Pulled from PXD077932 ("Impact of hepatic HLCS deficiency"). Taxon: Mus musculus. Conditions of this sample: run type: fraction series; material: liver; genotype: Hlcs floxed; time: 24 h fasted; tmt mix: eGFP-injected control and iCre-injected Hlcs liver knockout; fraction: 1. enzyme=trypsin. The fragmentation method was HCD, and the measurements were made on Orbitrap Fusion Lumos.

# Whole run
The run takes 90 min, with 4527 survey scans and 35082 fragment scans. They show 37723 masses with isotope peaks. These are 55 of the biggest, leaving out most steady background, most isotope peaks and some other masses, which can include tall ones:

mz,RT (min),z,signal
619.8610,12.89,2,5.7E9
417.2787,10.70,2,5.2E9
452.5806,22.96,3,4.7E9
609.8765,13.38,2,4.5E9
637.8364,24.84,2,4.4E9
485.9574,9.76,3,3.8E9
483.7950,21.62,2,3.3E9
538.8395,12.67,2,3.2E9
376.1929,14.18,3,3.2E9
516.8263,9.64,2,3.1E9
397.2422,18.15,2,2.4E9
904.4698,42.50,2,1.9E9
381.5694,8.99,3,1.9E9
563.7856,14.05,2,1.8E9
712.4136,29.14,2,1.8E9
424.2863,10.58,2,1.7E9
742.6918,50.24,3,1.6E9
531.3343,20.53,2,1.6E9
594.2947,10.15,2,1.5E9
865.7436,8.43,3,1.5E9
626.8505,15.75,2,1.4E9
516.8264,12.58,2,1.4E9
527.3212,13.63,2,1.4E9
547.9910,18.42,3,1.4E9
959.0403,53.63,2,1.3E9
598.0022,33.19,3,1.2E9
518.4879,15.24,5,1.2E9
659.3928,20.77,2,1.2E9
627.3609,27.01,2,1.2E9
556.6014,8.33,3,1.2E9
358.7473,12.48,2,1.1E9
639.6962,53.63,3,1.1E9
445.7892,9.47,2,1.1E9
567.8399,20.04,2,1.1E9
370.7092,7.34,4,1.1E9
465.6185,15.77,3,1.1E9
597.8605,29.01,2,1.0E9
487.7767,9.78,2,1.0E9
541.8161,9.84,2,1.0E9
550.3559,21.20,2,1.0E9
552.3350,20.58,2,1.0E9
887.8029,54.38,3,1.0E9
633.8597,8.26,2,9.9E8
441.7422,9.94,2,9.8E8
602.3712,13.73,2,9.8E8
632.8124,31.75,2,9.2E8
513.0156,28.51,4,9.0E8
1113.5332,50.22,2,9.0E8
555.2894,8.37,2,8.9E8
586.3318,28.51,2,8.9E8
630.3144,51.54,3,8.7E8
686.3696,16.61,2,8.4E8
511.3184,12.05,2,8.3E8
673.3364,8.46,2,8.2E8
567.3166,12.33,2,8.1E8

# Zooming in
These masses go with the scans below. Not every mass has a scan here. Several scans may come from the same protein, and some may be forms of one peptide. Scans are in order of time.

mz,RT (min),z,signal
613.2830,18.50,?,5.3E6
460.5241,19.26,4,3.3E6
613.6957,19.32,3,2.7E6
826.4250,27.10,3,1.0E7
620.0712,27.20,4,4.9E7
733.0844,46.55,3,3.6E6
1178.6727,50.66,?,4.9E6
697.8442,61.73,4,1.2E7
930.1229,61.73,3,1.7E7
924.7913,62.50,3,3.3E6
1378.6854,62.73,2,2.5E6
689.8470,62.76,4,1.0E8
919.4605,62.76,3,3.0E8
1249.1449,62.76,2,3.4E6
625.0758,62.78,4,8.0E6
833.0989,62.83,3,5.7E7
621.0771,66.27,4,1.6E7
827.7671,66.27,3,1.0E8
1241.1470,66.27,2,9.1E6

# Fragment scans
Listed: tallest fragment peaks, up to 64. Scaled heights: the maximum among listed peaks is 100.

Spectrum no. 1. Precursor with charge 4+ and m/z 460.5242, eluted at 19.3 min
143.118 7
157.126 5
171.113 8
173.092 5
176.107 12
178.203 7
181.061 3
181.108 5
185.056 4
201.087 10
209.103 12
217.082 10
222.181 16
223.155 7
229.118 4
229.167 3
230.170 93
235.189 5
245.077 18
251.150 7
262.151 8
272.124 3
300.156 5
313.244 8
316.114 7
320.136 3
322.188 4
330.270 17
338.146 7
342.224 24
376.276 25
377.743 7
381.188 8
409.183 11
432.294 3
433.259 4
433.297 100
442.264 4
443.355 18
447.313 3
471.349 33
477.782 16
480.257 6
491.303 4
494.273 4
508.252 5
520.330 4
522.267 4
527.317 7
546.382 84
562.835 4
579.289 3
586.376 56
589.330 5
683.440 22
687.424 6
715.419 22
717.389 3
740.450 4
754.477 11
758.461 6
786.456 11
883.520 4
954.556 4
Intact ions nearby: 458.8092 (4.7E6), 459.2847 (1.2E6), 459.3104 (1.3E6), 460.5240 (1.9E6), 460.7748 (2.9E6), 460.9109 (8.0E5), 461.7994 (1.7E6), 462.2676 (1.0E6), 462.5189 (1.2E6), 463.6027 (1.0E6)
Potential peptides:
  K[+229.1629]LDEAVAEAHLGK[+229.1629] (confident, 99%)
Peak labels:
* 143.12 = int. AV-28
* 171.11 = int. AV
* 173.09 = int. EA-28
* 181.11 = int. AH-28
* 201.09 = int. EA
* 209.10 = int. AH
* 217.08 = int. DE-28
* 223.16 = int. HL-28
* 229.12 = int. LD
* 230.17 = intact tag
* 245.08 = int. DE
* 251.15 = int. HL
* 272.12 = int. AEA
* 300.16 = int. EAV
* 316.11 = int. DEA
* 320.14 = int. EAH-18
* 322.19 = int. AHL
* 330.27 = a1
* 338.15 = int. EAH
* 342.22 = y4(2+)
* 376.28 = y1
* 377.74 = y5(2+)
* 409.18 = int. AEAH
* 433.26 = y6-18(2+)
* 433.30 = y2
* 442.26 = y6(2+)
* 443.36 = a2
* 471.35 = b2
* 477.78 = y7(2+)
* 527.32 = y8(2+)
* 546.38 = y3
* 562.84 = y9(2+)
* 586.38 = b3
* 683.44 = y4
* 687.42 = a4
* 715.42 = b4
* 754.48 = y5
* 758.46 = a5
* 786.46 = b5
* 883.52 = y6
* 954.56 = y7

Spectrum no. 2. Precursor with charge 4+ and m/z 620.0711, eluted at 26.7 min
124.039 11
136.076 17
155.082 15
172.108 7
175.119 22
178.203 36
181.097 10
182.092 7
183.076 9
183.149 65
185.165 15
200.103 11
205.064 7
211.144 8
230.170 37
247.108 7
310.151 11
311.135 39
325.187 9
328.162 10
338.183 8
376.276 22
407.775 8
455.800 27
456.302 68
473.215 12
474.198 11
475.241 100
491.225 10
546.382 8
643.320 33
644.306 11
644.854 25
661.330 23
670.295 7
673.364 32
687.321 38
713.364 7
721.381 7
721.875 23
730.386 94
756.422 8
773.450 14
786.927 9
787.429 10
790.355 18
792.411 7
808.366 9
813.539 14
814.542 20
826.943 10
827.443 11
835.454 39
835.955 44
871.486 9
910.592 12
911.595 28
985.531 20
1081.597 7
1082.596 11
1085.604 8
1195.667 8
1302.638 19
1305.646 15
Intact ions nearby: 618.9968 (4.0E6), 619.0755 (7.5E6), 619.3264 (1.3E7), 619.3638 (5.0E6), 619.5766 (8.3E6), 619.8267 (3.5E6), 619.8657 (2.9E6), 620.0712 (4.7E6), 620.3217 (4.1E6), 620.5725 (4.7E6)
Potential peptides:
  QAQYLGM[+15.9949]PINGPFK[+229.1629]PDHYR (confident, 99%)
Peak labels:
* 136.08 = immonium Y
* 155.08 = int. GP
* 172.11 = a2
* 175.12 = y1
* 182.09 = b2-18
* 183.08 = b2-17
* 183.15 = int. PI-28
* 200.10 = b2
* 205.06 = int. GM[+15.9949]
* 211.14 = int. PI
* 230.17 = intact tag
* 310.15 = b3-18
* 311.14 = b3-17
* 325.19 = int. PIN
* 328.16 = b3
* 338.18 = y2
* 473.22 = b4-18
* 474.20 = b4-17
* 475.24 = y3
* 491.23 = b4
* 643.32 = b6-18
* 644.31 = b6-17
* 644.85 = y8(2+)
* 661.33 = b6
* 670.30 = y5-17
* 673.36 = y9(2+)
* 687.32 = y5
* 721.38 = y10-18(2+)
* 721.88 = y10-17(2+)
* 730.39 = y10(2+)
* 786.93 = y11(2+)
* 787.43 = y11(2+) iso1
* 790.36 = b7-18
* 808.37 = b7
* 826.94 = y12-17(2+)
* 827.44 = y12-17(2+) iso1
* 835.45 = y12(2+)
* 835.96 = y12(2+) iso1

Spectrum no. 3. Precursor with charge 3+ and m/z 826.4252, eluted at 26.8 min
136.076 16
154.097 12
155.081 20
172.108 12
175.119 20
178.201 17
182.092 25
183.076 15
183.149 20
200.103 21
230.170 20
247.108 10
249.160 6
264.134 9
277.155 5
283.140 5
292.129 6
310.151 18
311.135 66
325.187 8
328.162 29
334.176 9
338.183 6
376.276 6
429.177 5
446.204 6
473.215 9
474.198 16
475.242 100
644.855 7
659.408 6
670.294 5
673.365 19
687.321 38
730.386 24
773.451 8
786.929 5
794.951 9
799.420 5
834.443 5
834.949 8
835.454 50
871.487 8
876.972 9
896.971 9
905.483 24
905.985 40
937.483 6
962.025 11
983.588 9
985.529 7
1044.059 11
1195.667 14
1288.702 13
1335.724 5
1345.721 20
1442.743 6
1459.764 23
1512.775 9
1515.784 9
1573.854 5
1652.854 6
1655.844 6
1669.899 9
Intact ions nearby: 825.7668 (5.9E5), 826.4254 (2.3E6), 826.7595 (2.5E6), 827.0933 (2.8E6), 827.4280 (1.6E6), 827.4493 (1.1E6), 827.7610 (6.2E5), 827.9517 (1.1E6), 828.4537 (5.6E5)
Same neutral mass as scan 2, at another charge and at about the same time. Recurring here: scan 2's y2, y3, y5, y8(2+), y9(2+), y10(2+), y11(2+) and y12(2+).
Potential peptides:
  QAQYLGM[+15.9949]PINGPFK[+229.1629]PDHYR (confident, 99%)
Peak labels:
* 136.08 = immonium Y
* 155.08 = int. GP
* 172.11 = a2
* 175.12 = y1
* 182.09 = b2-18
* 183.08 = b2-17
* 200.10 = b2
* 230.17 = intact tag
* 249.16 = int. YL-28
* 264.13 = int. QY-28
* 277.16 = int. YL
* 292.13 = int. QY
* 310.15 = b3-18
* 311.14 = b3-17
* 325.19 = int. PIN
* 328.16 = b3
* 334.18 = int. YLG
* 338.18 = y2
* 473.22 = b4-18
* 474.20 = b4-17
* 475.24 = y3
* 644.86 = y8(2+)
* 659.41 = int. GPFK[+229.1629]
* 670.29 = y5-17
* 673.37 = y9(2+)
* 687.32 = y5
* 730.39 = y10(2+)
* 786.93 = y11(2+)
* 835.45 = y12(2+)
* 905.48 = y14-64(2+)
* 905.99 = y14-64(2+) iso1
* 937.48 = y14(2+)
* 1288.70 = y8
* 1345.72 = y9
* 1442.74 = y10-17
* 1459.76 = y10
* 1669.90 = y12

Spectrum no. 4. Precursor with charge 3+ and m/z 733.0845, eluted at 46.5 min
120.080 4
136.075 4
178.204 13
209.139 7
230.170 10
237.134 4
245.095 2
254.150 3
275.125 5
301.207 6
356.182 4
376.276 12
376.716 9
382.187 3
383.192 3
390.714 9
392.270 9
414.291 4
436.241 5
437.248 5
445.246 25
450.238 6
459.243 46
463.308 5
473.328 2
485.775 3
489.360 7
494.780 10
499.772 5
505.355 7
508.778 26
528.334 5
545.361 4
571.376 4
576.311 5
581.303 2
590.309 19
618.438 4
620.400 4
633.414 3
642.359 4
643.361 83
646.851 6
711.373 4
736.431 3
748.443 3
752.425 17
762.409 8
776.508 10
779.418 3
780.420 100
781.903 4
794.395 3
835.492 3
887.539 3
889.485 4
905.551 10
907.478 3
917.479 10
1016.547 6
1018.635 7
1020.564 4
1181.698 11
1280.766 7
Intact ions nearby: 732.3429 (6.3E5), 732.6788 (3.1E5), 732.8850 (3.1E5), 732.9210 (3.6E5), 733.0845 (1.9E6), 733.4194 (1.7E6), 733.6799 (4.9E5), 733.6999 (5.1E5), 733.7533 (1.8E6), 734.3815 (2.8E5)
Potential peptides:
  [+229.1629]-HLQGDALSQLM[+15.9949]NGPIK[+229.1629] isolated at M+1 (possible, 40%)
Peak labels:
* 230.17 = intact tag
* 376.28 = y1
* 390.71 = b5(2+)
* 489.36 = y2
* 711.37 = b11-18(2+)
* 752.43 = a5
* 762.41 = b5-18
* 780.42 = b5

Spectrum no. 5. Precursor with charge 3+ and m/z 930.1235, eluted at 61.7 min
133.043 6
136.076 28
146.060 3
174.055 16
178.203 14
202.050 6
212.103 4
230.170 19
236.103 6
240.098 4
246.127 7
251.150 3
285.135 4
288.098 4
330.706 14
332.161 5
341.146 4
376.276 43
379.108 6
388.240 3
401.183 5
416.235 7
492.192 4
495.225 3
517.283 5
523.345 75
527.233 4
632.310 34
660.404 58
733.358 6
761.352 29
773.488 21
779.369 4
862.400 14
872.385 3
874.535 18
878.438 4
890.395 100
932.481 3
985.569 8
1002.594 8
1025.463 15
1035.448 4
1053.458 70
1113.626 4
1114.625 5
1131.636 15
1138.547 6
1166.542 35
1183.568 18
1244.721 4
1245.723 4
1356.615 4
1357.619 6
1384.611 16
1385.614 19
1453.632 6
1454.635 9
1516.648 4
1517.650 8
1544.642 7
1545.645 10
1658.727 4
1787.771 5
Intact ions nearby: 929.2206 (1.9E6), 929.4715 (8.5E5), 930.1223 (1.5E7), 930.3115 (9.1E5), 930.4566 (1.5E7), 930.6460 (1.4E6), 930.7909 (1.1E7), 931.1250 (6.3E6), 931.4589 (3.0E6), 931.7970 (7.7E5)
Potential peptides:
  [+229.1629]-GETDEEYLW[+31.9898]C[+57.0215]IEQTLHFK[+229.1629] (probable, 90%)
Peak labels:
* 133.04 = immonium C(cam)
* 136.08 = immonium Y
* 230.17 = intact tag
* 251.15 = int. LH
* 285.14 = int. HF
* 330.71 = y3(2+)
* 332.16 = int. LW[+31.9898]
* 376.28 = y1
* 379.11 = int. W[+31.9898]C[+57.0215]
* 388.24 = a2
* 416.24 = b2
* 492.19 = int. LW[+31.9898]C[+57.0215]
* 495.23 = int. YLW[+31.9898]
* 517.28 = b3
* 523.35 = y2
* 632.31 = b4
* 660.40 = y3
* 733.36 = a5
* 761.35 = b5
* 773.49 = y4
* 862.40 = a6
* 872.39 = b6-18
* 874.54 = y5
* 890.40 = b6
* 985.57 = y6-17
* 1002.59 = y6
* 1025.46 = a7
* 1035.45 = b7-18
* 1053.46 = b7
* 1113.63 = y7-18
* 1131.64 = y7
* 1138.55 = a8
* 1166.54 = b8
* 1244.72 = y8
* 1245.72 = y8 iso1
* 1356.62 = a9
* 1357.62 = a9 iso1
* 1384.61 = b9
* 1385.61 = b9 iso1
* 1516.65 = a10
* 1544.64 = b10
* 1545.65 = b10 iso1

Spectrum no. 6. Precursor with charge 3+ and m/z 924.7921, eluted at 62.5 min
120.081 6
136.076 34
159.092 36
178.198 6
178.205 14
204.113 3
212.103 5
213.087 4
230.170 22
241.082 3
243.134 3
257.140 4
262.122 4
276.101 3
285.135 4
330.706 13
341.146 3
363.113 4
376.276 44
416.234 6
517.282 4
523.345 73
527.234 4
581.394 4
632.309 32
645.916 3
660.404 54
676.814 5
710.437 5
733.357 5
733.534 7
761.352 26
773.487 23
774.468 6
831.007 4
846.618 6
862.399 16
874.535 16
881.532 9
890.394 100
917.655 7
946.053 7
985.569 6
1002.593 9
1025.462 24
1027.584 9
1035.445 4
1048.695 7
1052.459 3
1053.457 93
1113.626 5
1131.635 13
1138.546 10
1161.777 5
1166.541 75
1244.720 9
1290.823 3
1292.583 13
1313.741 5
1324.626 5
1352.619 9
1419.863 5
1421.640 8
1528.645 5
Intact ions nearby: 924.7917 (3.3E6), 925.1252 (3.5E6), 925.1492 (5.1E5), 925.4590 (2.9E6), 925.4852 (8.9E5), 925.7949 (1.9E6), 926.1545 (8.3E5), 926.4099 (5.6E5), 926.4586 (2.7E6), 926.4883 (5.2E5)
Compared with scan 5, this peptide measures about 15.99 Da lighter. The peaks in common include that scan's y2, y3, y3(2+), y4, y5, y6, y7 and y8. Shifted by that mass: that scan's b10 to 1528.65.
Potential peptides:
  [+229.1629]-GETDEEYLW[+15.9949]C[+57.0215]IEQTLHFK[+229.1629] (probable, 90%)
Peak labels:
* 120.08 = immonium F
* 136.08 = immonium Y
* 159.09 = immonium W
* 230.17 = intact tag
* 243.13 = int. IE
* 257.14 = int. HF-28
* 285.14 = int. HF
* 330.71 = y3(2+)
* 363.11 = int. W[+15.9949]C[+57.0215]
* 376.28 = y1
* 416.23 = b2
* 517.28 = b3
* 523.35 = y2
* 632.31 = b4
* 660.40 = y3
* 733.36 = a5
* 761.35 = b5
* 773.49 = y4
* 862.40 = a6
* 874.54 = y5
* 890.39 = b6
* 985.57 = y6-17
* 1002.59 = y6
* 1025.46 = a7
* 1035.45 = b7-18
* 1053.46 = b7
* 1113.63 = y7-18
* 1131.64 = y7
* 1138.55 = a8
* 1166.54 = b8
* 1244.72 = y8
* 1528.65 = b10

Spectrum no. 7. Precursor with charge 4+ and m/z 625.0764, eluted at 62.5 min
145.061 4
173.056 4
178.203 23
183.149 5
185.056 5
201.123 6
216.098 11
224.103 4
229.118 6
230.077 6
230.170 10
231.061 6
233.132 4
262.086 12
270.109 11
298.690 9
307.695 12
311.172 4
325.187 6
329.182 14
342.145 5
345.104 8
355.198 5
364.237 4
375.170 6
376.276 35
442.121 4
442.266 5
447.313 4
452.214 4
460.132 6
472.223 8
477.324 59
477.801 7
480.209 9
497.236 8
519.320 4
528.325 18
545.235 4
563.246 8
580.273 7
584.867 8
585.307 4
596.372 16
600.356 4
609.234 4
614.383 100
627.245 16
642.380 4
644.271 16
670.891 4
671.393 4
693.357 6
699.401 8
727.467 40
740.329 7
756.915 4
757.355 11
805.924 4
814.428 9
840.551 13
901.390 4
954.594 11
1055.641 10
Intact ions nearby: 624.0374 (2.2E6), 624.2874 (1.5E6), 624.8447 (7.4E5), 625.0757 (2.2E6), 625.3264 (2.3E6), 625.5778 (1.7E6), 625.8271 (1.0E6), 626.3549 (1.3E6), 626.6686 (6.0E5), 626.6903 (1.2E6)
Potential peptides:
  DGPLNM[+15.9949]ILDDGGDLTNLIHTK[+229.1629] (confident, 99%)
Peak labels:
* 145.06 = a2
* 173.06 = b2
* 201.12 = int. LD-28
* 216.10 = int. TN
* 229.12 = int. LD
* 230.08 = int. DGG
* 230.17 = intact tag
* 231.06 = int. DD
* 262.09 = int. NM[+15.9949]
* 270.11 = b3
* 298.69 = y3-18(2+)
* 307.70 = y3(2+)
* 311.17 = int. LTN-18
* 325.19 = int. PLN
* 329.18 = int. LTN
* 345.10 = int. DDGG
* 364.24 = y4(2+)
* 375.17 = int. LNM[+15.9949]
* 376.28 = y1
* 442.27 = int. LTNL
* 472.22 = int. PLNM[+15.9949]
* 477.32 = y2
* 477.80 = y6(2+)
* 480.21 = b5-17
* 497.24 = b5
* 519.32 = y7-18(2+)
* 528.33 = y7(2+)
* 580.27 = b6-64
* 584.87 = y8(2+)
* 585.31 = int. PLNM[+15.9949]I
* 596.37 = y3-18
* 614.38 = y3
* 627.25 = b6-17
* 642.38 = y9(2+)
* 644.27 = b6
* 670.89 = y10(2+)
* 671.39 = y10(2+) iso1
* 693.36 = b7-64
* 699.40 = y11(2+)
* 727.47 = y4
* 740.33 = b7-17
* 756.92 = y12(2+)
* 757.36 = b7
* 814.43 = y13(2+)
* 840.55 = y5
* 954.59 = y6
* 1055.64 = y7

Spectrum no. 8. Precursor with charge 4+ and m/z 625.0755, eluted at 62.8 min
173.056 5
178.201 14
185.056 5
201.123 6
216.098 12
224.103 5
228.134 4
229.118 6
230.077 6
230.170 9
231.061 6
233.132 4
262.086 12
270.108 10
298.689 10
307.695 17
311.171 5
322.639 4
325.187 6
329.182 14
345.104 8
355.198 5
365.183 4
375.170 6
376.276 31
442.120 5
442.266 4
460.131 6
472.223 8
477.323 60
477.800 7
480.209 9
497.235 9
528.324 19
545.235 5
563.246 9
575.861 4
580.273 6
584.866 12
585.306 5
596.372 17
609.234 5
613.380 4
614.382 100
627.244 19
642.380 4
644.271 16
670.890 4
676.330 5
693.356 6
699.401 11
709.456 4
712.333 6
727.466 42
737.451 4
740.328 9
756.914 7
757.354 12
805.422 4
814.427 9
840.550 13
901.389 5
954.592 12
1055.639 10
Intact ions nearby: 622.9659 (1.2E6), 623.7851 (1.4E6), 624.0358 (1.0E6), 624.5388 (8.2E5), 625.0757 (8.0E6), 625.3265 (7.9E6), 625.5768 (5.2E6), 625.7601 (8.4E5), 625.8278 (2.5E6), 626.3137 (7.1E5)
The same precursor as scan 7 and at about the same time. The peaks in common include that scan's y7, y7(2+), y8(2+), y9(2+), y10(2+), y11(2+), y12(2+) and y13(2+).
Potential peptides:
  DGPLNM[+15.9949]ILDDGGDLTNLIHTK[+229.1629] (confident, 99%)
Peak labels:
* 173.06 = b2
* 201.12 = int. LD-28
* 216.10 = int. TN
* 228.13 = int. LN
* 229.12 = int. LD
* 230.08 = int. DGG
* 230.17 = intact tag
* 231.06 = int. DD
* 262.09 = int. NM[+15.9949]
* 270.11 = b3
* 298.69 = y3-18(2+)
* 307.70 = y3(2+)
* 311.17 = int. LTN-18
* 325.19 = int. PLN
* 329.18 = int. LTN
* 345.10 = int. DDGG
* 365.18 = b4-18
* 375.17 = int. LNM[+15.9949]
* 376.28 = y1
* 442.27 = int. LTNL
* 472.22 = int. PLNM[+15.9949]
* 477.32 = y2
* 477.80 = y6(2+)
* 480.21 = b5-17
* 497.24 = b5
* 528.32 = y7(2+)
* 575.86 = y8-18(2+)
* 580.27 = b6-64
* 584.87 = y8(2+)
* 585.31 = int. PLNM[+15.9949]I
* 596.37 = y3-18
* 614.38 = y3
* 627.24 = b6-17
* 642.38 = y9(2+)
* 644.27 = b6
* 670.89 = y10(2+)
* 693.36 = b7-64
* 699.40 = y11(2+)
* 709.46 = y4-18
* 727.47 = y4
* 740.33 = b7-17
* 756.91 = y12(2+)
* 757.35 = b7
* 805.42 = y13-18(2+)
* 814.43 = y13(2+)
* 840.55 = y5
* 954.59 = y6
* 1055.64 = y7

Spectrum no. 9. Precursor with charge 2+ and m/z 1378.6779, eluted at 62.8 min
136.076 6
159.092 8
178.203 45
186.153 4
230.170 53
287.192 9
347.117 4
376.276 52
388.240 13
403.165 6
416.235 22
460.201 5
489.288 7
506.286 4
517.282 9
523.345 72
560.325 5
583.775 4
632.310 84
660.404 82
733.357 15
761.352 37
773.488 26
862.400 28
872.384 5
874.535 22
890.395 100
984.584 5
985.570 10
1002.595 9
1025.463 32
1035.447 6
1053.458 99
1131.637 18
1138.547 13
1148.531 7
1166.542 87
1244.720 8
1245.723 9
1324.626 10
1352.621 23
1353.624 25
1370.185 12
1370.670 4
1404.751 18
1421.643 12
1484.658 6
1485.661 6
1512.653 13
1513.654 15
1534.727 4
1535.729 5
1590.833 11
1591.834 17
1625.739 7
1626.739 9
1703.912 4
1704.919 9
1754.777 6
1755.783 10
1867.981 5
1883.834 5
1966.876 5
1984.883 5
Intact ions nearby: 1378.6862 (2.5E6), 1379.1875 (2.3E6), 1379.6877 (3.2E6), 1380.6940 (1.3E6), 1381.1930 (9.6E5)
Relative to scan 6, this peptide measures about 16.01 Da lighter. Recurring here: that scan's y1, y2, y3, y4, y5, y6, y7 and y8. Moved by the same mass: that scan's b10 to 1512.65.
Potential peptides:
  [+229.1629]-GETDEEYLWC[+57.0215]IEQTLHFK[+229.1629] (probable, 90%)
Peak labels:
* 136.08 = immonium Y
* 159.09 = immonium W
* 230.17 = intact tag
* 287.19 = b1
* 347.12 = int. WC[+57.0215]
* 376.28 = y1
* 388.24 = a2
* 403.17 = int. C[+57.0215]IE
* 416.24 = b2
* 460.20 = int. LWC[+57.0215]
* 489.29 = a3
* 517.28 = b3
* 523.35 = y2
* 632.31 = b4
* 660.40 = y3
* 733.36 = a5
* 761.35 = b5
* 773.49 = y4
* 862.40 = a6
* 872.38 = b6-18
* 874.54 = y5
* 890.40 = b6
* 984.58 = y6-18
* 985.57 = y6-17
* 1002.60 = y6
* 1025.46 = a7
* 1035.45 = b7-18
* 1053.46 = b7
* 1131.64 = y7
* 1138.55 = a8
* 1148.53 = b8-18
* 1166.54 = b8
* 1244.72 = y8
* 1245.72 = y8 iso1
* 1324.63 = a9
* 1352.62 = b9
* 1353.62 = b9 iso1
* 1370.19 = precursor-17(2+)
* 1404.75 = y9
* 1484.66 = a10
* 1485.66 = a10 iso1
* 1512.65 = b10
* 1513.65 = b10 iso1
* 1590.83 = y10
* 1591.83 = y10 iso1
* 1625.74 = b11
* 1626.74 = b11 iso1
* 1703.91 = y11
* 1754.78 = b12
* 1755.78 = b12 iso1
* 1966.88 = b14-17

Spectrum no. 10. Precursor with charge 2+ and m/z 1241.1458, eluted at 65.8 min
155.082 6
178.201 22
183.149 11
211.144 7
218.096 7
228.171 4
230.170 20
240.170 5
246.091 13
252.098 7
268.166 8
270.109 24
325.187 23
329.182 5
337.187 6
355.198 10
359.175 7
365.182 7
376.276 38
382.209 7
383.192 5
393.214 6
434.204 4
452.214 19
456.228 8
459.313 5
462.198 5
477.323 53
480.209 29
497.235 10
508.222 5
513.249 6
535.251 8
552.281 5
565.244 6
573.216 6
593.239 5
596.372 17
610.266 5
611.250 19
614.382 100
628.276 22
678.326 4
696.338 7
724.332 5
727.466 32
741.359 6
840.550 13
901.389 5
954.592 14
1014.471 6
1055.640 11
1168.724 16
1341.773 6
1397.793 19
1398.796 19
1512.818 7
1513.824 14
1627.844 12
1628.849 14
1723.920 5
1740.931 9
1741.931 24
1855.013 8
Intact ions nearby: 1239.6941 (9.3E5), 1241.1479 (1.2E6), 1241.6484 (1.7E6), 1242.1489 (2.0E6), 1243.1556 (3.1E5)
Relative to scan 8, the neutral mass is about 16.00 Da lighter. Shared peaks include scan 8's b5, y1, y2, y3, y4, y5, y6 and y7. Shifted by that mass: scan 8's b6 to 628.28, b7 to 741.36.
Potential peptides:
  DGPLNMILDDGGDLTNLIHTK[+229.1629] (confident, 99%)
Peak labels:
* 155.08 = int. GP
* 183.15 = int. PL-28
* 211.14 = int. PL
* 218.10 = int. NM-28
* 230.17 = intact tag
* 246.09 = int. NM
* 252.10 = b3-18
* 268.17 = int. GPL
* 270.11 = b3
* 325.19 = int. PLN
* 329.18 = int. LTN
* 355.20 = a4
* 359.18 = int. LNM
* 365.18 = b4-18
* 376.28 = y1
* 382.21 = int. GPLN
* 383.19 = b4
* 456.23 = int. PLNM
* 459.31 = y2-18
* 477.32 = y2
* 480.21 = b5-17
* 497.24 = b5
* 596.37 = y3-18
* 610.27 = b6-18
* 611.25 = b6-17
* 614.38 = y3
* 628.28 = b6
* 724.33 = b7-17
* 727.47 = y4
* 741.36 = b7
* 840.55 = y5
* 954.59 = y6
* 1055.64 = y7
* 1168.72 = y8
* 1397.79 = y11
* 1398.80 = y11 iso1
* 1512.82 = y12
* 1627.84 = y13
* 1628.85 = y13 iso1
* 1723.92 = y14-17
* 1740.93 = y14

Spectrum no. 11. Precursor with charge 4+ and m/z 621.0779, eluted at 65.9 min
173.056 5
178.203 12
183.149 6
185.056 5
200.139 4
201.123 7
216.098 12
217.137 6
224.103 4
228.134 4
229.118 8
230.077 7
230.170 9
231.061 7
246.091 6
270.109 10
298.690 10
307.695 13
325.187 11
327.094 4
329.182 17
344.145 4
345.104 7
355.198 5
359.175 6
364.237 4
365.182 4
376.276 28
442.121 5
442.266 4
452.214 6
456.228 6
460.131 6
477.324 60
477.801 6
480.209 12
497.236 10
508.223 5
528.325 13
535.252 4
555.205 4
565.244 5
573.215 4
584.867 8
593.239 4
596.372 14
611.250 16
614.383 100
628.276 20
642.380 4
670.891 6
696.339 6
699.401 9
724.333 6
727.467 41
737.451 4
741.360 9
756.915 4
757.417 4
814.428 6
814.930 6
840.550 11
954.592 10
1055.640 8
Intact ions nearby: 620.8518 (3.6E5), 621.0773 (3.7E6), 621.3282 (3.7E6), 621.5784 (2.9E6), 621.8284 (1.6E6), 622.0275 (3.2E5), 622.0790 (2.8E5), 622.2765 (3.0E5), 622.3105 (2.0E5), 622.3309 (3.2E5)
Same neutral mass as scan 10, in a different charge state and at about the same time. Recurring here: scan 10's b7, y1, y2, y3, y4, y5, y6 and y7.
Potential peptides:
  DGPLNMILDDGGDLTNLIHTK[+229.1629] (confident, 99%)
Peak labels:
* 173.06 = b2
* 200.14 = int. LN-28
* 201.12 = int. LD-28
* 216.10 = int. TN
* 228.13 = int. LN
* 229.12 = int. LD
* 230.08 = int. DGG
* 230.17 = intact tag
* 231.06 = int. DD
* 246.09 = int. NM
* 270.11 = b3
* 298.69 = y3-18(2+)
* 307.70 = y3(2+)
* 325.19 = int. PLN
* 329.18 = int. LTN
* 344.15 = int. LDD
* 345.10 = int. DDGG
* 359.18 = int. LNM
* 364.24 = y4(2+)
* 365.18 = b4-18
* 376.28 = y1
* 442.27 = int. LTNL
* 456.23 = int. PLNM
* 477.32 = y2
* 477.80 = y6(2+)
* 480.21 = b5-17
* 497.24 = b5
* 528.33 = y7(2+)
* 584.87 = y8(2+)
* 596.37 = y3-18
* 611.25 = b6-17
* 614.38 = y3
* 628.28 = b6
* 642.38 = y9(2+)
* 670.89 = y10(2+)
* 699.40 = y11(2+)
* 724.33 = b7-17
* 727.47 = y4
* 741.36 = b7
* 756.92 = y12(2+)
* 757.42 = y12(2+) iso1
* 814.43 = y13(2+)
* 814.93 = y13(2+) iso1
* 840.55 = y5
* 954.59 = y6
* 1055.64 = y7

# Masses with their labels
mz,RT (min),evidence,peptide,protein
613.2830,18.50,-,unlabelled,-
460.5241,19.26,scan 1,K[+229.1629]LDEAVAEAHLGK[+229.1629],Ahcy
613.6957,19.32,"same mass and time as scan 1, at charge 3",K[+229.1629]LDEAVAEAHLGK[+229.1629],Ahcy
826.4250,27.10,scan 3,QAQYLGM[+15.9949]PINGPFK[+229.1629]PDHYR,Ahcy
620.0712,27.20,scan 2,QAQYLGM[+15.9949]PINGPFK[+229.1629]PDHYR,Ahcy
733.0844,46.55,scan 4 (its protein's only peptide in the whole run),[+229.1629]-HLQGDALSQLM[+15.9949]NGPIK[+229.1629] isolated at M+1 (only a guess),"Scpep1, if the peptide is right (rests on one peptide)"
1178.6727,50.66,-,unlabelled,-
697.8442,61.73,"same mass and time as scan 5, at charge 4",[+229.1629]-GETDEEYLW[+31.9898]C[+57.0215]IEQTLHFK[+229.1629],Ahcy
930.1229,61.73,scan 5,[+229.1629]-GETDEEYLW[+31.9898]C[+57.0215]IEQTLHFK[+229.1629],Ahcy
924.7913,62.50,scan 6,[+229.1629]-GETDEEYLW[+15.9949]C[+57.0215]IEQTLHFK[+229.1629],Ahcy
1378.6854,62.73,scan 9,[+229.1629]-GETDEEYLWC[+57.0215]IEQTLHFK[+229.1629],Ahcy
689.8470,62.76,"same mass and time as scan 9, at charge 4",[+229.1629]-GETDEEYLWC[+57.0215]IEQTLHFK[+229.1629],Ahcy
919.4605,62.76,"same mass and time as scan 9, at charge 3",[+229.1629]-GETDEEYLWC[+57.0215]IEQTLHFK[+229.1629],Ahcy
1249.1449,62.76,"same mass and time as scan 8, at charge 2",DGPLNM[+15.9949]ILDDGGDLTNLIHTK[+229.1629],Ahcy
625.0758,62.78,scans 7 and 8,DGPLNM[+15.9949]ILDDGGDLTNLIHTK[+229.1629],Ahcy
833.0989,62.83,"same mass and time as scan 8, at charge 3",DGPLNM[+15.9949]ILDDGGDLTNLIHTK[+229.1629],Ahcy
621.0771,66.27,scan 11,DGPLNMILDDGGDLTNLIHTK[+229.1629],Ahcy
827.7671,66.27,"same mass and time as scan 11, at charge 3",DGPLNMILDDGGDLTNLIHTK[+229.1629],Ahcy
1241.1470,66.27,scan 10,DGPLNMILDDGGDLTNLIHTK[+229.1629],Ahcy

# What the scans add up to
- Scans 1, 2, 3, 5, 6, 7, 8, 9, 10 and 11: 4 peptides of Adenosylhomocysteinase (Ahcy, P50247). These scans cover residues 104-142, 389-401 and 413-431 of its 432 residues.